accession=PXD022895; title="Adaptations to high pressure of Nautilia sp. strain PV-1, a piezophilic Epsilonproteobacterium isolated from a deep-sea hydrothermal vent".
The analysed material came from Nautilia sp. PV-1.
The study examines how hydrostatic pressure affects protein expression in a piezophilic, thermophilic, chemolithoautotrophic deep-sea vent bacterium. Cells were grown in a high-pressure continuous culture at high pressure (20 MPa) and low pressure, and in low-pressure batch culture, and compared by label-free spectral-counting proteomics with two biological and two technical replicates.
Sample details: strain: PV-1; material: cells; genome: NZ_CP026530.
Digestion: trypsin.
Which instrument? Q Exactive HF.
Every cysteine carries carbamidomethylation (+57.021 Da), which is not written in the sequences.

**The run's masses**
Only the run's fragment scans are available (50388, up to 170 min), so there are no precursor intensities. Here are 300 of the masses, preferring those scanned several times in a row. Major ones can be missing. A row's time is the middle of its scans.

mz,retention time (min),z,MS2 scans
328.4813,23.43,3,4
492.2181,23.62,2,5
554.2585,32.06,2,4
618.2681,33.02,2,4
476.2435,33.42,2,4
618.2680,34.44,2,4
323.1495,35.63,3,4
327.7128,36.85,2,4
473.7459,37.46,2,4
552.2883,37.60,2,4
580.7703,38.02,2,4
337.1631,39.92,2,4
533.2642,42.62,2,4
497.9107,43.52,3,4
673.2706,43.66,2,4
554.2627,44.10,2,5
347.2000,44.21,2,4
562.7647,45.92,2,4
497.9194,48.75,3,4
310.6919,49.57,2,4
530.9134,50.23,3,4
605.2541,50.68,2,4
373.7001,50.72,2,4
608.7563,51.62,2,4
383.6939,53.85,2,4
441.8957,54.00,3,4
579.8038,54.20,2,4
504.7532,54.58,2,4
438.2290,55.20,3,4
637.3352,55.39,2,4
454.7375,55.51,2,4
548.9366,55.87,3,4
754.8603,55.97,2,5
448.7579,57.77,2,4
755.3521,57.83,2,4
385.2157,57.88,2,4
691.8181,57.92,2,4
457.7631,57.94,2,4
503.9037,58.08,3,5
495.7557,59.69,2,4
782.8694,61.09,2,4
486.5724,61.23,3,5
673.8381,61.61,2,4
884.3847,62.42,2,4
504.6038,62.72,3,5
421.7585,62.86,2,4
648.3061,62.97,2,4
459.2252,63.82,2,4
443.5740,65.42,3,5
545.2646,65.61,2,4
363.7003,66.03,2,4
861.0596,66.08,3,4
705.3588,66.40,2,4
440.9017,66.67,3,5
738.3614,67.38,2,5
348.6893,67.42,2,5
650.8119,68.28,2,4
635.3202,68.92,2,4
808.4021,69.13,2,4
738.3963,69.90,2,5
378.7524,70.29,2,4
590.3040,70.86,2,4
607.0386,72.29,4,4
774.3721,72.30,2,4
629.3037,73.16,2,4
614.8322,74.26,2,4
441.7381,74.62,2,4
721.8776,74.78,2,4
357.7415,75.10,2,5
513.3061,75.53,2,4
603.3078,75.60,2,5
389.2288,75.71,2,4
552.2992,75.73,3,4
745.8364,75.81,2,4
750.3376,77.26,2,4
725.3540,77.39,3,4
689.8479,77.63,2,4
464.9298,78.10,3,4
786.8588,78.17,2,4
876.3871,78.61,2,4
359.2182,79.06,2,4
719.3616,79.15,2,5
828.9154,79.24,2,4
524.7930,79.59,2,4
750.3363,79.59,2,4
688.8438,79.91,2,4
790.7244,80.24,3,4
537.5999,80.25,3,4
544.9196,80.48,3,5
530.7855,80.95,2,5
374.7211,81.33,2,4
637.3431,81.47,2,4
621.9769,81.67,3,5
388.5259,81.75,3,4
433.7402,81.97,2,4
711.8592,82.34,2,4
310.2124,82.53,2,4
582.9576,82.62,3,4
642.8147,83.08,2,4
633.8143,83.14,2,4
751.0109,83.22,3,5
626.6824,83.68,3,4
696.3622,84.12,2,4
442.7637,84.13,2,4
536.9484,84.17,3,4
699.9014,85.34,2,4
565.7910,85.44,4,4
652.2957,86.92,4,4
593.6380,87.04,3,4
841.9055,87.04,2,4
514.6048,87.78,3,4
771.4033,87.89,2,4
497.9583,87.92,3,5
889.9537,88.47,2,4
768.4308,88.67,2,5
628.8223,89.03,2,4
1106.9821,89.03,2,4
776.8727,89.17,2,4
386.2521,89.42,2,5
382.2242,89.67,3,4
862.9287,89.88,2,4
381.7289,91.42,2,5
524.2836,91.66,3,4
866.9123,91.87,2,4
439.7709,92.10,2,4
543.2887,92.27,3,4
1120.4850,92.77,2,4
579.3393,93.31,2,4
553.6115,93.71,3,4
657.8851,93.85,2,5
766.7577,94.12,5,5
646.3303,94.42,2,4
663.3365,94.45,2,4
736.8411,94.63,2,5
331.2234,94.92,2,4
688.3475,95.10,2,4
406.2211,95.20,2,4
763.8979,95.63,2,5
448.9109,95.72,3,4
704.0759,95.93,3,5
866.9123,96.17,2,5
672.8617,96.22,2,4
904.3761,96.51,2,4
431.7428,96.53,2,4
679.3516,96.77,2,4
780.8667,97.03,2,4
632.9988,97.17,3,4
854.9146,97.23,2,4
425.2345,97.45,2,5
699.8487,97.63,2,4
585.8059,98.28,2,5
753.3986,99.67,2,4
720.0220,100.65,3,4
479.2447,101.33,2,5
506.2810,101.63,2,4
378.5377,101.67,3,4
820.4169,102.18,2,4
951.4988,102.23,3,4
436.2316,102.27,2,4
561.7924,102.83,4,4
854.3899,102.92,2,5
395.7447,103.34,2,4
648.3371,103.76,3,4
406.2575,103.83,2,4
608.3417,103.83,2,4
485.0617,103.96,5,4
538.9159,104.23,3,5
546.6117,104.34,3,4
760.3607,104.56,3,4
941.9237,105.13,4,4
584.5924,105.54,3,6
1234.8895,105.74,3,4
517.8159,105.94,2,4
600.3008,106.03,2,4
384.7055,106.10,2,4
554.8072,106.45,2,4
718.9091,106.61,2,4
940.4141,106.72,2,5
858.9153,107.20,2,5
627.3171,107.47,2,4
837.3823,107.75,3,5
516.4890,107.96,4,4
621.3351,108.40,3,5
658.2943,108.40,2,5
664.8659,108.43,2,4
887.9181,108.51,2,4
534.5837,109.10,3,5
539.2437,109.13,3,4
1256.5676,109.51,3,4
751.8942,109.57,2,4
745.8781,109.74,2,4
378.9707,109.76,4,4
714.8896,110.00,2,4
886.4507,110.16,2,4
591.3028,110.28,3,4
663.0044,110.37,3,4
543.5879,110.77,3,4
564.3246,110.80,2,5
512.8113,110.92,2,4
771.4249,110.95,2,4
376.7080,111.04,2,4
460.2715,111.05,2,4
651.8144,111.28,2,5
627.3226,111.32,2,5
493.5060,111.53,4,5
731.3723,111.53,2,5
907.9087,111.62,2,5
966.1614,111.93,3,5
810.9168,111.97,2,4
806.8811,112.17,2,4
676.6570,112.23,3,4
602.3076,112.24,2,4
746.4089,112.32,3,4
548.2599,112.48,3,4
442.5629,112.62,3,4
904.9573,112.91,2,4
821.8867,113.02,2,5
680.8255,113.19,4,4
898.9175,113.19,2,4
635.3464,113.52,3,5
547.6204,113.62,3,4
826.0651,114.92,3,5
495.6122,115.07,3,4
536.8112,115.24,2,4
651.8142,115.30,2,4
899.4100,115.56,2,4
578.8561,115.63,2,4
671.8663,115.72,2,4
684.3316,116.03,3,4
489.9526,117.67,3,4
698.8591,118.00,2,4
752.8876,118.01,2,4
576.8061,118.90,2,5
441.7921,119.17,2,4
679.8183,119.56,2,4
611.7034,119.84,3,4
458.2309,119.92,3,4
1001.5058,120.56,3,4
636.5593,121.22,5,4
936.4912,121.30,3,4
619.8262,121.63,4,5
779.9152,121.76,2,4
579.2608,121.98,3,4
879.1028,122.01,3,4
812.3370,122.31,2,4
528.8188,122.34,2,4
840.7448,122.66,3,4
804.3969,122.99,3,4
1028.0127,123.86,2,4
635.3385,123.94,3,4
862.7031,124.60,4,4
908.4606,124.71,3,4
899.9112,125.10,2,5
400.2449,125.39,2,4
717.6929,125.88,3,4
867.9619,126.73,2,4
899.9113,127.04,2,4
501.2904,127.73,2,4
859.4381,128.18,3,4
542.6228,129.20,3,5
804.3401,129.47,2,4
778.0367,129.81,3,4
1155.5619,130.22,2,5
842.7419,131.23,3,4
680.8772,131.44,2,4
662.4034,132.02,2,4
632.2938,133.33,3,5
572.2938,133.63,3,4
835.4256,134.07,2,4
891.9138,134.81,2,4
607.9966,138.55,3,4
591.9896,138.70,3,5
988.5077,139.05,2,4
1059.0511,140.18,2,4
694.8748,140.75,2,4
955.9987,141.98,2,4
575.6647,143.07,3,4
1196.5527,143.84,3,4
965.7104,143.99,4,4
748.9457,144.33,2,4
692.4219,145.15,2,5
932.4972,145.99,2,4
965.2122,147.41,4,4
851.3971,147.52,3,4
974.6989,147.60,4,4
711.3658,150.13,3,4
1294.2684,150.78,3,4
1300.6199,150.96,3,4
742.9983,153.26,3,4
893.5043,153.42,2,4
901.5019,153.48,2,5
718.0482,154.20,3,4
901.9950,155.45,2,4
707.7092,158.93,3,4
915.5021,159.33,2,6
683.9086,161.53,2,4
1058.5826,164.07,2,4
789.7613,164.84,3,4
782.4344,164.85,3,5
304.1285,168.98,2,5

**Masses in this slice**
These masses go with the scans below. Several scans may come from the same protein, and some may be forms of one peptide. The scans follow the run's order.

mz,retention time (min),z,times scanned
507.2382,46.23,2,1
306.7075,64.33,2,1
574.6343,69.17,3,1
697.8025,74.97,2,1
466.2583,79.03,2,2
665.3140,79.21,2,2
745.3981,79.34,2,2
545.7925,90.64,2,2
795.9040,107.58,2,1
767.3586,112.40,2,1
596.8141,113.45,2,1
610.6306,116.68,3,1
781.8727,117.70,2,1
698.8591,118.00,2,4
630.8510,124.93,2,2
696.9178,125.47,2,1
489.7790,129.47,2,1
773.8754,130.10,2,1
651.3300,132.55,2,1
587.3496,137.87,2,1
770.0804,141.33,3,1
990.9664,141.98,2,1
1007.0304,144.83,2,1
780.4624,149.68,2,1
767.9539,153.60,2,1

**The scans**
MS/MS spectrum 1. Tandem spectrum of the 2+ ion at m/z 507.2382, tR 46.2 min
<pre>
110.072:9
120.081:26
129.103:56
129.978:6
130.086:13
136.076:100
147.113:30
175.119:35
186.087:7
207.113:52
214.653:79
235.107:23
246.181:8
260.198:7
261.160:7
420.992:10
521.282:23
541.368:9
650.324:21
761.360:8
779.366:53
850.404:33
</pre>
Best match: YAEEFAQR 0.99
Source protein: DNA polymerase III subunit alpha (NAMH_1334, B9L5T8, Nautilia profundicola)
Ion assignments: 120.081 -> imm(F), 136.076 -> imm(Y), 175.119 -> y1, 207.113 -> a2, 235.107 -> b2, 521.282 -> y4, 650.324 -> y5, 761.360 -> y6-H2O, 779.366 -> y6, 850.404 -> y7

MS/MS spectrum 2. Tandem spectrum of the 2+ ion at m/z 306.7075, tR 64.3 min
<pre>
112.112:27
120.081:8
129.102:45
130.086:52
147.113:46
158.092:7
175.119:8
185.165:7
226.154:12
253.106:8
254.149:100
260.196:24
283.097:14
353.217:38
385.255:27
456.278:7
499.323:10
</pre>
Best match: not identified

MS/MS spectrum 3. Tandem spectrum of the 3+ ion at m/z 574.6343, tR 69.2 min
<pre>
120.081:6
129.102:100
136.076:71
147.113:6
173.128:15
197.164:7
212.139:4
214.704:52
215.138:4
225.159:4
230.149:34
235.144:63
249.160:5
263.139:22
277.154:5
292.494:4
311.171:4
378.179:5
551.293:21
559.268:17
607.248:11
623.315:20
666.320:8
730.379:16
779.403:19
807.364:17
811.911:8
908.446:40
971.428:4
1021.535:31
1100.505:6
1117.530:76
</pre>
Best match: VYITKPGGVSLNDCAK 0.99
Source protein: Ribosome maturation factor RimP (rimP, B9L6E1, Nautilia profundicola)
Ion assignments: 129.102 -> y1-H2O, 136.076 -> imm(Y), 147.113 -> y1, 212.139 -> internal TK-H2O, 215.138 -> internal IT, 230.149 -> internal TK, 235.144 -> a2, 249.160 -> internal YI-CO, 263.139 -> b2, 277.154 -> internal YI, 311.171 -> internal PGGV, 378.179 -> y3, 559.268 -> y11++, 607.248 -> y5, 623.315 -> y12++, 730.379 -> y14++, 807.364 -> y7, 811.911 -> y15++, 1100.505 -> y11-NH3, 1117.530 -> y11

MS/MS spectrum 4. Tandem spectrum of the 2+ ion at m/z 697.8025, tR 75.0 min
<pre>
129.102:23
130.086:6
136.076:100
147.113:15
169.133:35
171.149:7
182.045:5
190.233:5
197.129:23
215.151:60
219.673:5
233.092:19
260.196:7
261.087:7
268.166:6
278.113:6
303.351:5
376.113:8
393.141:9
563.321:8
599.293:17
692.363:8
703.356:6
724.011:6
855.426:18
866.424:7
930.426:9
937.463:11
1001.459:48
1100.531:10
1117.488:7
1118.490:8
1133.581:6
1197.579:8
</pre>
Best match: not identified

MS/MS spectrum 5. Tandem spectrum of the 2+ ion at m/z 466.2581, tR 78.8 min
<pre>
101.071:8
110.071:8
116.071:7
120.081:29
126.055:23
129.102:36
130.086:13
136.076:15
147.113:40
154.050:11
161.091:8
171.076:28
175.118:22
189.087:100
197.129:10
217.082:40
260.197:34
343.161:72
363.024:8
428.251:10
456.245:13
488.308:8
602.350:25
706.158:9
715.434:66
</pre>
Best match: SELNDIIK 0.99
Source protein: Ribosome maturation factor RimP (rimP, B9L6E1, Nautilia profundicola)
Ion assignments: 129.102 -> y1-H2O, 130.086 -> y1-NH3, 147.113 -> y1, 189.087 -> a2, 217.082 -> b2, 260.197 -> y2, 343.161 -> internal LND, 456.245 -> internal LNDI, 488.308 -> y4, 602.350 -> y5, 715.434 -> y6

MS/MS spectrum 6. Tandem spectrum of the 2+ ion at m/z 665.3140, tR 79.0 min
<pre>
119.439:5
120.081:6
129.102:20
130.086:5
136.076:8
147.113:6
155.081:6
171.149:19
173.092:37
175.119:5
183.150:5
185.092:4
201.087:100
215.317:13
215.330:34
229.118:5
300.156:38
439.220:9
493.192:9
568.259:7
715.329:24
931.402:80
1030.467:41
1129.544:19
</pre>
Best match: AEVVSEFEYEK 0.99
Source protein: Orn/DAP/Arg decarboxylase, family 2 (NAMH_0704, B9L907, Nautilia profundicola)
Ion assignments: 120.081 -> imm(F), 129.102 -> y1-H2O, 130.086 -> y1-NH3, 136.076 -> imm(Y), 147.113 -> y1, 173.092 -> a2, 201.087 -> b2, 229.118 -> internal EV, 300.156 -> b3, 439.220 -> y3, 493.192 -> internal SEFE, 568.259 -> y4, 715.329 -> y5, 931.402 -> y7, 1030.467 -> y8, 1129.544 -> y9

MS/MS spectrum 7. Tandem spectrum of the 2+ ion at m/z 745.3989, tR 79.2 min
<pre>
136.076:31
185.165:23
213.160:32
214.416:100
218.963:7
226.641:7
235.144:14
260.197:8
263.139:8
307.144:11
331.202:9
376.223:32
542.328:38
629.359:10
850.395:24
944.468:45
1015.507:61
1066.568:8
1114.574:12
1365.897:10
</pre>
Best match: VLYVAGEESPGQIK 0.99
Source protein: DNA repair protein RadA (radA, B9L6D5, Nautilia profundicola)
Ion assignments: 136.076 -> imm(Y), 185.165 -> a2, 213.160 -> b2, 235.144 -> internal YV-CO, 260.197 -> y2, 263.139 -> internal YV, 376.223 -> b3, 542.328 -> y5, 629.359 -> y6, 944.468 -> y9, 1015.507 -> y10, 1114.574 -> y11

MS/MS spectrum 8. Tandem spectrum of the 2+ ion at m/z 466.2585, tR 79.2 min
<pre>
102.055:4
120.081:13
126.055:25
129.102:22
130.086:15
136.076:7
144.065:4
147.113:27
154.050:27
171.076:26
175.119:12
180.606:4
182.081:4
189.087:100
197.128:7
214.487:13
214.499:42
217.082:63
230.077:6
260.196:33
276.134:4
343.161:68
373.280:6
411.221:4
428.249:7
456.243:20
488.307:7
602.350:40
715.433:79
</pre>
The same precursor as scan 5 and at about the same time. Shared peaks include that scan's b2, y1, y2, y4, y5 and y6.
Best match: SELNDIIK 0.99
Source protein: Ribosome maturation factor RimP (rimP, B9L6E1, Nautilia profundicola)
Ion assignments: 102.055 -> imm(E), 129.102 -> y1-H2O, 130.086 -> y1-NH3, 147.113 -> y1, 189.087 -> a2, 217.082 -> b2, 230.077 -> internal ND, 260.196 -> y2, 343.161 -> internal LND, 373.280 -> y3, 456.243 -> internal LNDI, 488.307 -> y4, 602.350 -> y5, 715.433 -> y6

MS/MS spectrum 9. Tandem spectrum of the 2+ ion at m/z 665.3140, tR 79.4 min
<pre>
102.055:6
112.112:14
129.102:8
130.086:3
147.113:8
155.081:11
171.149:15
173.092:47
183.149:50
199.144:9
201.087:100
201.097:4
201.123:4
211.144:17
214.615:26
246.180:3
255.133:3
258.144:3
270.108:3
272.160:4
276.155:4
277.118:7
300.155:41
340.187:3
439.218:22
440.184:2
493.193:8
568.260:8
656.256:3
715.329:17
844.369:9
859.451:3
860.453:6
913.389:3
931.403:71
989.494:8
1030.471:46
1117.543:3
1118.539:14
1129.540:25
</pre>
The same precursor as scan 6 and at about the same time. The peaks in common include that scan's b3, y1, y3, y4, y5, y7, y8 and y9.
Best match: AEVVSEFEYEK 0.99
Source protein: Orn/DAP/Arg decarboxylase, family 2 (NAMH_0704, B9L907, Nautilia profundicola)
Ion assignments: 102.055 -> imm(E), 129.102 -> y1-H2O, 130.086 -> y1-NH3, 147.113 -> y1, 171.149 -> internal VV-CO, 173.092 -> a2, 199.144 -> internal VV, 201.087 -> b2, 258.144 -> y2-H2O, 272.160 -> a3, 276.155 -> y2, 277.118 -> internal EF, 300.155 -> b3, 439.218 -> y3, 440.184 -> internal FEY, 493.193 -> internal SEFE, 568.260 -> y4, 715.329 -> y5, 844.369 -> y6, 913.389 -> y7-H2O, 931.403 -> y7, 1030.471 -> y8, 1129.540 -> y9

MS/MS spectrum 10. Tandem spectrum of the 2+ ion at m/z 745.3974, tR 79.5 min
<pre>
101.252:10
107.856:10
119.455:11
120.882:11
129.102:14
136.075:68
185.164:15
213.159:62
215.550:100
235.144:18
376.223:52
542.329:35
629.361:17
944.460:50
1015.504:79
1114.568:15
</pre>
The same precursor as scan 7 and at about the same time. Shared peaks include that scan's b2, b3, y5, y6, y9, y10 and y11.
Best match: VLYVAGEESPGQIK 0.90
Source protein: DNA repair protein RadA (radA, B9L6D5, Nautilia profundicola)
Ion assignments: 129.102 -> y1-H2O, 136.075 -> imm(Y), 185.164 -> a2, 213.159 -> b2, 376.223 -> b3, 542.329 -> y5, 629.361 -> y6, 944.460 -> y9, 1015.504 -> y10, 1114.568 -> y11

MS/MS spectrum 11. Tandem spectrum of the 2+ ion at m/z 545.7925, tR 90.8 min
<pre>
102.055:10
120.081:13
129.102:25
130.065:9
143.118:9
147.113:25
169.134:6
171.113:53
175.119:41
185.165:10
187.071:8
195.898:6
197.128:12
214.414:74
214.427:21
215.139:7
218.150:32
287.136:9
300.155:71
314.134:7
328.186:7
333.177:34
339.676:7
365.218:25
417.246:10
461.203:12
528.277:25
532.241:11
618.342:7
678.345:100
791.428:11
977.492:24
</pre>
Best match: LGELPSEFAK 0.99
Source protein: Cationic amino acid transporter (NAMH_1552, B9L6F3, Nautilia profundicola)
Ion assignments: 102.055 -> imm(E), 120.081 -> imm(F), 129.102 -> y1-H2O, 143.118 -> a2, 147.113 -> y1, 171.113 -> b2, 187.071 -> internal GE, 218.150 -> y2, 300.155 -> b3, 314.134 -> internal PSE, 339.676 -> y6++, 365.218 -> y3, 461.203 -> internal PSEF, 532.241 -> internal PSEFA, 678.345 -> y6, 791.428 -> y7, 977.492 -> y9

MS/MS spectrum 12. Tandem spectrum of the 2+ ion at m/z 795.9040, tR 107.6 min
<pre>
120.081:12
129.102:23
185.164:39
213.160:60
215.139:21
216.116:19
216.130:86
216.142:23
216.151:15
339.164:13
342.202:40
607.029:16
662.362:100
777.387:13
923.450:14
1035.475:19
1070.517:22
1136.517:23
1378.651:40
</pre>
Best match: IVEITEEDPLYNR 0.99
Source protein: DNA polymerase III subunit alpha (NAMH_1334, B9L5T8, Nautilia profundicola)
Ion assignments: 185.164 -> a2, 213.160 -> b2, 215.139 -> internal IT, 342.202 -> b3, 662.362 -> y5, 777.387 -> y6, 1035.475 -> y8, 1136.517 -> y9, 1378.651 -> y11

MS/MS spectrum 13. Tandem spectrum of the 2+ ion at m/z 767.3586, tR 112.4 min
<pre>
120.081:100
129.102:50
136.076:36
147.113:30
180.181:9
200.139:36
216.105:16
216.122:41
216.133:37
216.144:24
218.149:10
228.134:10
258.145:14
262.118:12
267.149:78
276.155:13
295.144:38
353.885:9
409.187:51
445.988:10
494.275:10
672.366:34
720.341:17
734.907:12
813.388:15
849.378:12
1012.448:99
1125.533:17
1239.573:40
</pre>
Best match: FFNIYESEEVEK 0.99
Source protein: CheC, inhibitor of MCP methylation (NAMH_0902, B9L9J7, Nautilia profundicola)
Ion assignments: 120.081 -> imm(F), 129.102 -> y1-H2O, 136.076 -> imm(Y), 147.113 -> y1, 200.139 -> internal NI-CO, 228.134 -> internal NI, 258.145 -> y2-H2O, 262.118 -> internal FN, 267.149 -> a2, 276.155 -> y2, 295.144 -> b2, 409.187 -> b3, 720.341 -> y6, 849.378 -> y7, 1012.448 -> y8, 1125.533 -> y9, 1239.573 -> y10

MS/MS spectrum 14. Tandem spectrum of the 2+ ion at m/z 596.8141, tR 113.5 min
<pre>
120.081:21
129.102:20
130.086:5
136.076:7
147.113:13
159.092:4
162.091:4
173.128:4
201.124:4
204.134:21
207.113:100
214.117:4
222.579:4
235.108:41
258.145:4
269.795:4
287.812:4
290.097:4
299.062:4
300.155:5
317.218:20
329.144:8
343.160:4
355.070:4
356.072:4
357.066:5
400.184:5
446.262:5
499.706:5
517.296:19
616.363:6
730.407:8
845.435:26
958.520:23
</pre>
Best match: SFIDNVAEIGK 0.99
Source protein: Ribosome maturation factor RimP (rimP, B9L6E1, Nautilia profundicola)
Ion assignments: 120.081 -> imm(F), 129.102 -> y1-H2O, 130.086 -> y1-NH3, 147.113 -> y1, 204.134 -> y2, 207.113 -> a2, 214.117 -> internal NV, 235.108 -> b2, 300.155 -> internal VAE, 317.218 -> y3, 329.144 -> internal DNV, 343.160 -> internal IDN, 400.184 -> internal DNVA, 446.262 -> y4, 517.296 -> y5, 616.363 -> y6, 730.407 -> y7, 845.435 -> y8, 958.520 -> y9

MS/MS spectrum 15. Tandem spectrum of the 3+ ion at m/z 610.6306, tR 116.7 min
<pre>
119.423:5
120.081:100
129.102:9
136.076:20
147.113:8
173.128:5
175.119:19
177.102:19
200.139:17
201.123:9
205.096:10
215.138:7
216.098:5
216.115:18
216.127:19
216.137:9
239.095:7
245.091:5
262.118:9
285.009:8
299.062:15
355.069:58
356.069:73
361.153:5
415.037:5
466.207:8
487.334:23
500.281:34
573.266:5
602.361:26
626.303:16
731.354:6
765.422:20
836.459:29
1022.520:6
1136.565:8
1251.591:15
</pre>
Best match: FGFNIDNGEAYDAVK[+14.0157]R 0.75; or FGFNIDNGEAYD[+14.0157]AVKR 0.10
The site of the modification is ambiguous.
Source protein: Orn/DAP/Arg decarboxylase, family 2 (NAMH_0704, B9L907, Nautilia profundicola)
Ion assignments, taking the likeliest candidate: 120.081 -> imm(F), 136.076 -> imm(Y), 175.119 -> y1, 177.102 -> a2, 200.139 -> y3-NH3++, 205.096 -> b2, 262.118 -> internal FN, 466.207 -> b4, 487.334 -> y4, 602.361 -> y5, 626.303 -> y11++, 731.354 -> y13-NH3++, 765.422 -> y6, 836.459 -> y7, 1022.520 -> y9, 1136.565 -> y10, 1251.591 -> y11

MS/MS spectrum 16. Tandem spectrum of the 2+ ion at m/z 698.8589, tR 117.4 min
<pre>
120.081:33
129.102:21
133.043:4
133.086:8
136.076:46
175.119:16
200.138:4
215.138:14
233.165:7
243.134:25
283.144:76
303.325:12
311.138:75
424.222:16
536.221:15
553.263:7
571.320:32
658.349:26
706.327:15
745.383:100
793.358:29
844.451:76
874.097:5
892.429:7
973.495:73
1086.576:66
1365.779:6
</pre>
Best match: YFLEVSSPGLER 0.99
Source protein: Ribosome maturation factor RimP (rimP, B9L6E1, Nautilia profundicola)
Ion assignments: 120.081 -> imm(F), 136.076 -> imm(Y), 175.119 -> y1, 215.138 -> internal LE-CO, 243.134 -> internal LE, 283.144 -> a2, 311.138 -> b2, 424.222 -> b3, 553.263 -> b4, 571.320 -> y5, 658.349 -> y6, 745.383 -> y7, 844.451 -> y8, 973.495 -> y9, 1086.576 -> y10
Probable second peptide in the scan: LGWDKNDICVVSGIGCSGR/3 at m/z 698.34, with 536.221 -> y5, 706.327 -> y7, 793.358 -> y8, 892.429 -> y9

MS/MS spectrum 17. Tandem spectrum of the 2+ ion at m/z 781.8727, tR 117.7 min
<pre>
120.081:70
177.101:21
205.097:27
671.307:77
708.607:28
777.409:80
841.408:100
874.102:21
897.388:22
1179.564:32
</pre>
Best match: FGSTSEIGIFEM[+15.9949]TK 0.60
Source protein: DNA repair protein RadA (radA, B9L6D5, Nautilia profundicola), if the peptide is right
Ion assignments: 120.081 -> imm(F), 177.101 -> a2, 205.097 -> b2, 671.307 -> y5, 777.409 -> y7-CH4SO, 841.408 -> y7

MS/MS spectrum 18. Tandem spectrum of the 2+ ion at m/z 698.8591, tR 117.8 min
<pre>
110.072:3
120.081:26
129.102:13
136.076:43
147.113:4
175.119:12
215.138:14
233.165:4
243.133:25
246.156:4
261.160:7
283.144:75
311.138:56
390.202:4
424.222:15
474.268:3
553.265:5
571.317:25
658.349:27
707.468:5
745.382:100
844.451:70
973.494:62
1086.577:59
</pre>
Same precursor as scan 16 and at about the same time. The peaks in common include scan 16's b4, y1, y5, y6, y7, y8, y9 and y10.
Best match: YFLEVSSPGLER 0.99
Source protein: Ribosome maturation factor RimP (rimP, B9L6E1, Nautilia profundicola)
Ion assignments: 120.081 -> imm(F), 136.076 -> imm(Y), 175.119 -> y1, 215.138 -> internal LE-CO, 233.165 -> internal FL-CO, 243.133 -> internal LE, 261.160 -> internal FL, 283.144 -> a2, 311.138 -> b2, 390.202 -> internal FLE, 424.222 -> b3, 474.268 -> y4, 553.265 -> b4, 571.317 -> y5, 658.349 -> y6, 745.382 -> y7, 844.451 -> y8, 973.494 -> y9, 1086.577 -> y10

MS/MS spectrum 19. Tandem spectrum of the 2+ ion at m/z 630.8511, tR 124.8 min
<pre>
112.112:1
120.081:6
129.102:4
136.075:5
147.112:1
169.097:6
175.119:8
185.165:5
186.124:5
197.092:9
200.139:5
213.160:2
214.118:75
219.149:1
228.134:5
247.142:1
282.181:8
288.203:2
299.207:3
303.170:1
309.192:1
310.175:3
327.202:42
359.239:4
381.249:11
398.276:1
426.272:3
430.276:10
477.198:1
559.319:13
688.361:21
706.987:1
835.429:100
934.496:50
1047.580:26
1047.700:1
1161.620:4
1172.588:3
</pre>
Best match: unidentified

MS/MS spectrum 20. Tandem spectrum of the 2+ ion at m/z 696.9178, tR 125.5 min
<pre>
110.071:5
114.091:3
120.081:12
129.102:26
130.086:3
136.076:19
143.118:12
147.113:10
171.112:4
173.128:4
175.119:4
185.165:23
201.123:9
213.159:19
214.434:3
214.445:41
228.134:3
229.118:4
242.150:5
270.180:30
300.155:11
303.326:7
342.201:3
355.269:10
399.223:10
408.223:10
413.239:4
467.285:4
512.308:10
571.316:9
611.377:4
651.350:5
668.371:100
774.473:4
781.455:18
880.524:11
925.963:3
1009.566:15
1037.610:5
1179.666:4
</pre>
Best match: VLGIEVLPPNVNK selected as M+1 0.99
Source protein: DNA polymerase III subunit alpha (NAMH_1334, B9L5T8, Nautilia profundicola)
Ion assignments: 129.102 -> y1-H2O, 130.086 -> y1-NH3, 143.118 -> internal LG-CO, 147.113 -> y1, 171.112 -> internal LG, 185.165 -> a2, 201.123 -> internal EV-CO, 213.159 -> b2, 229.118 -> internal EV, 270.180 -> b3, 300.155 -> internal GIE, 342.201 -> internal IEV, 399.223 -> internal GIEV, 408.223 -> internal PPNV, 413.239 -> internal LGIE, 512.308 -> b5, 571.316 -> y5, 611.377 -> b6, 651.350 -> y6-NH3, 668.371 -> y6, 781.455 -> y7, 880.524 -> y8, 1009.566 -> y9, 1179.666 -> y11

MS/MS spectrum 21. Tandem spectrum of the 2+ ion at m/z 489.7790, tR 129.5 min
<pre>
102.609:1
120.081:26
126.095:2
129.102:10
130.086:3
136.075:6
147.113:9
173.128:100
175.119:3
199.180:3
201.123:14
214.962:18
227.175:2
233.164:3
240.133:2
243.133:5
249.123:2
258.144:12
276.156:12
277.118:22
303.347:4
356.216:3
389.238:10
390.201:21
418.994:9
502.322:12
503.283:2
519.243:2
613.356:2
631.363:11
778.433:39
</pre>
Best match: SLFELIEK 0.99
Source protein: DNA polymerase III subunit alpha (NAMH_1334, B9L5T8, Nautilia profundicola)
Ion assignments: 120.081 -> imm(F), 129.102 -> y1-H2O, 130.086 -> y1-NH3, 147.113 -> y1, 173.128 -> a2, 199.180 -> internal LI-CO, 201.123 -> b2, 227.175 -> internal LI, 243.133 -> internal EL, 249.123 -> internal FE-CO, 258.144 -> y2-H2O, 276.156 -> y2, 277.118 -> internal FE, 356.216 -> internal ELI, 389.238 -> y3, 390.201 -> internal LFE, 502.322 -> y4, 503.283 -> internal LFEL, 613.356 -> y5-H2O, 631.363 -> y5, 778.433 -> y6

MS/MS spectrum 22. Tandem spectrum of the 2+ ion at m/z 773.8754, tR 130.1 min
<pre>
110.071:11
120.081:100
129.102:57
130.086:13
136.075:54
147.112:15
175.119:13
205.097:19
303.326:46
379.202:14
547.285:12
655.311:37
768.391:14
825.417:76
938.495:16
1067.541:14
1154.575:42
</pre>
Best match: FGSTSEIGIFEMTK 0.99
Source protein: DNA repair protein RadA (radA, B9L6D5, Nautilia profundicola)
Ion assignments: 120.081 -> imm(F), 129.102 -> y1-H2O, 130.086 -> y1-NH3, 147.112 -> y1, 205.097 -> b2, 379.202 -> y3, 655.311 -> y5, 768.391 -> y6, 825.417 -> y7, 938.495 -> y8, 1067.541 -> y9, 1154.575 -> y10

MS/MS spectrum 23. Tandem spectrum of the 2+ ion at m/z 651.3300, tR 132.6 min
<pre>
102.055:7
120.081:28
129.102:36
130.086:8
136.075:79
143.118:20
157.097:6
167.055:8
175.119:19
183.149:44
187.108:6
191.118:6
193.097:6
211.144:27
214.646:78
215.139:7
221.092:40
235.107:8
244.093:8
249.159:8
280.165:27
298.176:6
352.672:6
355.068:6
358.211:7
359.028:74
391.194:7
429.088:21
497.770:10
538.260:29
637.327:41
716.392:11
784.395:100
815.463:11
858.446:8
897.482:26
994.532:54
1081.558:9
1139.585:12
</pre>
Best match: YGSPLFVFSER 0.99
Source protein: Orn/DAP/Arg decarboxylase, family 2 (NAMH_0704, B9L907, Nautilia profundicola)
Ion assignments: 102.055 -> imm(E), 120.081 -> imm(F), 136.075 -> imm(Y), 175.119 -> y1, 183.149 -> internal PL-CO, 193.097 -> a2, 211.144 -> internal PL, 221.092 -> b2, 235.107 -> internal FS, 280.165 -> internal SPL-H2O, 298.176 -> internal SPL, 358.211 -> internal PLF, 391.194 -> y3, 497.770 -> y8++, 538.260 -> y4, 637.327 -> y5, 784.395 -> y6, 897.482 -> y7, 994.532 -> y8, 1081.558 -> y9

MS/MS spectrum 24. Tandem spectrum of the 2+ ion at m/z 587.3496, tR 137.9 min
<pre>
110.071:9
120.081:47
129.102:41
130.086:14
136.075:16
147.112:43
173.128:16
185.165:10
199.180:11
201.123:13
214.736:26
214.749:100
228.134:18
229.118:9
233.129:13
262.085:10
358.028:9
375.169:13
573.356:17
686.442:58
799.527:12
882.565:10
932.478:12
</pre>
Best match: LNM[+15.9949]ILALLEK 0.99
Source protein: DNA repair protein RadA (radA, B9L6D5, Nautilia profundicola)
Ion assignments: 129.102 -> y1-H2O, 130.086 -> y1-NH3, 147.112 -> y1, 228.134 -> b2, 375.169 -> b3, 573.356 -> y5, 686.442 -> y6, 799.527 -> y7, 882.565 -> y8-CH4SO

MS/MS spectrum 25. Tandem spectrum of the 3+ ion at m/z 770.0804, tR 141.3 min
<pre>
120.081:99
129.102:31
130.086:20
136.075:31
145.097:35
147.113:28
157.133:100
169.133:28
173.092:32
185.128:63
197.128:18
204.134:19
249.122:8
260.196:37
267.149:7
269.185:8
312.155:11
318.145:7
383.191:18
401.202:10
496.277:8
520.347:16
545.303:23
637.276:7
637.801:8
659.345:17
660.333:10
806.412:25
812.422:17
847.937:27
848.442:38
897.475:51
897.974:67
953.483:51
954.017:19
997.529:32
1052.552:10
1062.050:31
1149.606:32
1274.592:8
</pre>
Best match: AIESIVANRPYESLEDFILK selected as M+1 0.90
Source protein: DNA polymerase III subunit alpha (NAMH_1334, B9L5T8, Nautilia profundicola)
Ion assignments: 120.081 -> imm(F), 129.102 -> y1-H2O, 130.086 -> y1-NH3, 136.075 -> imm(Y), 147.113 -> y1, 157.133 -> a2, 185.128 -> b2, 260.196 -> y2, 383.191 -> b4-H2O, 401.202 -> b4, 496.277 -> b5-H2O, 520.347 -> y4, 812.422 -> y13++, 847.937 -> y14++, 848.442 -> y14++ isotope, 897.475 -> y15++, 897.974 -> y15++ isotope, 954.017 -> y16++, 997.529 -> y17++, 1062.050 -> y18++

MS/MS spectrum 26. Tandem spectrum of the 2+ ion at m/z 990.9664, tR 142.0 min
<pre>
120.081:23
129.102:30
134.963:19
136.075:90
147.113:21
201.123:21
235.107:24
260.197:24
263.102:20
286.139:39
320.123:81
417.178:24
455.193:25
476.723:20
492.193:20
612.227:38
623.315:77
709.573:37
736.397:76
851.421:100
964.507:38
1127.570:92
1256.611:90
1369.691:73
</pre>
Best match: no reliable match

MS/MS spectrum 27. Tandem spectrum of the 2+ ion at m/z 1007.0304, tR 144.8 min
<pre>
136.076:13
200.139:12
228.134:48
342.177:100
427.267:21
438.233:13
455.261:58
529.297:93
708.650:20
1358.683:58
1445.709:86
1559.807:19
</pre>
Best match: INNLISPIFDIEDPVEGK 0.90
Source protein: Ribosome maturation factor RimP (rimP, B9L6E1, Nautilia profundicola)
Ion assignments: 200.139 -> a2, 228.134 -> b2, 342.177 -> b3, 427.267 -> a4, 438.233 -> b4-NH3, 455.261 -> b4, 529.297 -> y5, 1358.683 -> y12, 1445.709 -> y13

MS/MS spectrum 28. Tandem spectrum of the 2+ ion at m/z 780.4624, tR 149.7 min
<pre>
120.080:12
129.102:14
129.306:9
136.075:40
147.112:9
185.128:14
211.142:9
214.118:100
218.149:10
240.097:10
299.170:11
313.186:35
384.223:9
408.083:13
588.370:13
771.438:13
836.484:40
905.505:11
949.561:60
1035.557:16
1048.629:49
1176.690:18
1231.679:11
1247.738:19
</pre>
Best match: VNVAQVITFGSLLAK 0.99
Source protein: DNA polymerase III subunit alpha (NAMH_1334, B9L5T8, Nautilia profundicola)
Ion assignments: 120.080 -> imm(F), 129.102 -> y1-H2O, 147.112 -> y1, 185.128 -> internal LA, 214.118 -> b2, 218.149 -> y2, 299.170 -> internal VAQ, 313.186 -> b3, 384.223 -> b4, 588.370 -> y6, 836.484 -> y8, 949.561 -> y9, 1048.629 -> y10, 1176.690 -> y11, 1247.738 -> y12

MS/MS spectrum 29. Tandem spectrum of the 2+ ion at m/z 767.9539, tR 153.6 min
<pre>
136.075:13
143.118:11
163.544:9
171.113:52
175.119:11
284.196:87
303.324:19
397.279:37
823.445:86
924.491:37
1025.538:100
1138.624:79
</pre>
Best match: AVLLLTTPFGFSLR 0.99
Source protein: DNA polymerase III subunit alpha (NAMH_1334, B9L5T8, Nautilia profundicola)
Ion assignments: 143.118 -> a2, 171.113 -> b2, 175.119 -> y1, 284.196 -> b3, 397.279 -> b4, 823.445 -> y7, 924.491 -> y8, 1025.538 -> y9, 1138.624 -> y10

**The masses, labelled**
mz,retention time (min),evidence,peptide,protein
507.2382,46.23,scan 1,YAEEFAQR,DNA polymerase III subunit alpha (B9L5T8)
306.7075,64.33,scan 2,unknown,-
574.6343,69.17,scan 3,VYITKPGGVSLNDCAK,rimP
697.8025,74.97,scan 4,unknown,-
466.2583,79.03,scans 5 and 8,SELNDIIK,rimP
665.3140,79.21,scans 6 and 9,AEVVSEFEYEK,"Orn/DAP/Arg decarboxylase, family 2 (B9L907)"
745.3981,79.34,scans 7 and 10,VLYVAGEESPGQIK,radA
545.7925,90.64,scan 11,LGELPSEFAK,Cationic amino acid transporter (B9L6F3)
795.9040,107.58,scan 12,IVEITEEDPLYNR,DNA polymerase III subunit alpha (B9L5T8)
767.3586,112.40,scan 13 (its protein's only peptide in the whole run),FFNIYESEEVEK,"CheC, inhibitor of MCP methylation (B9L9J7) (rests on one peptide)"
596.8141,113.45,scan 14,SFIDNVAEIGK,rimP
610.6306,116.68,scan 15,FGFNIDNGEAYDAVK[+14.0157]R (site uncertain),"Orn/DAP/Arg decarboxylase, family 2 (B9L907)"
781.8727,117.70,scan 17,FGSTSEIGIFEM[+15.9949]TK (uncertain),"radA, if the peptide is right"
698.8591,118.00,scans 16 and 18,YFLEVSSPGLER,rimP
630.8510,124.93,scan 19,unknown,-
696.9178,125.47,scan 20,VLGIEVLPPNVNK selected as M+1,DNA polymerase III subunit alpha (B9L5T8)
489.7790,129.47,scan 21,SLFELIEK,DNA polymerase III subunit alpha (B9L5T8)
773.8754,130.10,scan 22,FGSTSEIGIFEMTK,radA
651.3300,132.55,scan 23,YGSPLFVFSER,"Orn/DAP/Arg decarboxylase, family 2 (B9L907)"
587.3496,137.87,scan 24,LNM[+15.9949]ILALLEK,radA
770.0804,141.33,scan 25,AIESIVANRPYESLEDFILK selected as M+1,DNA polymerase III subunit alpha (B9L5T8)
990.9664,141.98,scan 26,unknown,-
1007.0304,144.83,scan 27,INNLISPIFDIEDPVEGK,rimP
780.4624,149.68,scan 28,VNVAQVITFGSLLAK,DNA polymerase III subunit alpha (B9L5T8)
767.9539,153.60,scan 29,AVLLLTTPFGFSLR,DNA polymerase III subunit alpha (B9L5T8)

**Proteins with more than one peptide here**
- Scans 1, 12, 20, 21, 25, 28 and 29: 7 peptides of DNA polymerase III subunit alpha (NAMH_1334, B9L5T8, Nautilia profundicola). These scans cover residues 428-442, 484-496, 722-729, 742-749, 805-817, 843-862 and 1110-1123 of its 1132 residues.
- Scans 3, 5, 8, 14, 16, 18 and 27: 5 peptides of Ribosome maturation factor RimP (rimP, B9L6E1, Nautilia profundicola). These scans cover residues 4-11, 37-82 and 114-124 of its 148 residues.
- Scans 6, 9, 15 and 23: 3 peptides of Orn/DAP/Arg decarboxylase, family 2 (NAMH_0704, B9L907, Nautilia profundicola). These scans cover residues 43-53, 98-108 and 182-197 of its 444 residues.
- Scans 7, 10, 22 and 24: 3 peptides of DNA repair protein RadA (radA, B9L6D5, Nautilia profundicola). These scans cover residues 112-125, 247-260 and 319-328 of its 434 residues. Scan 17 may belong here too.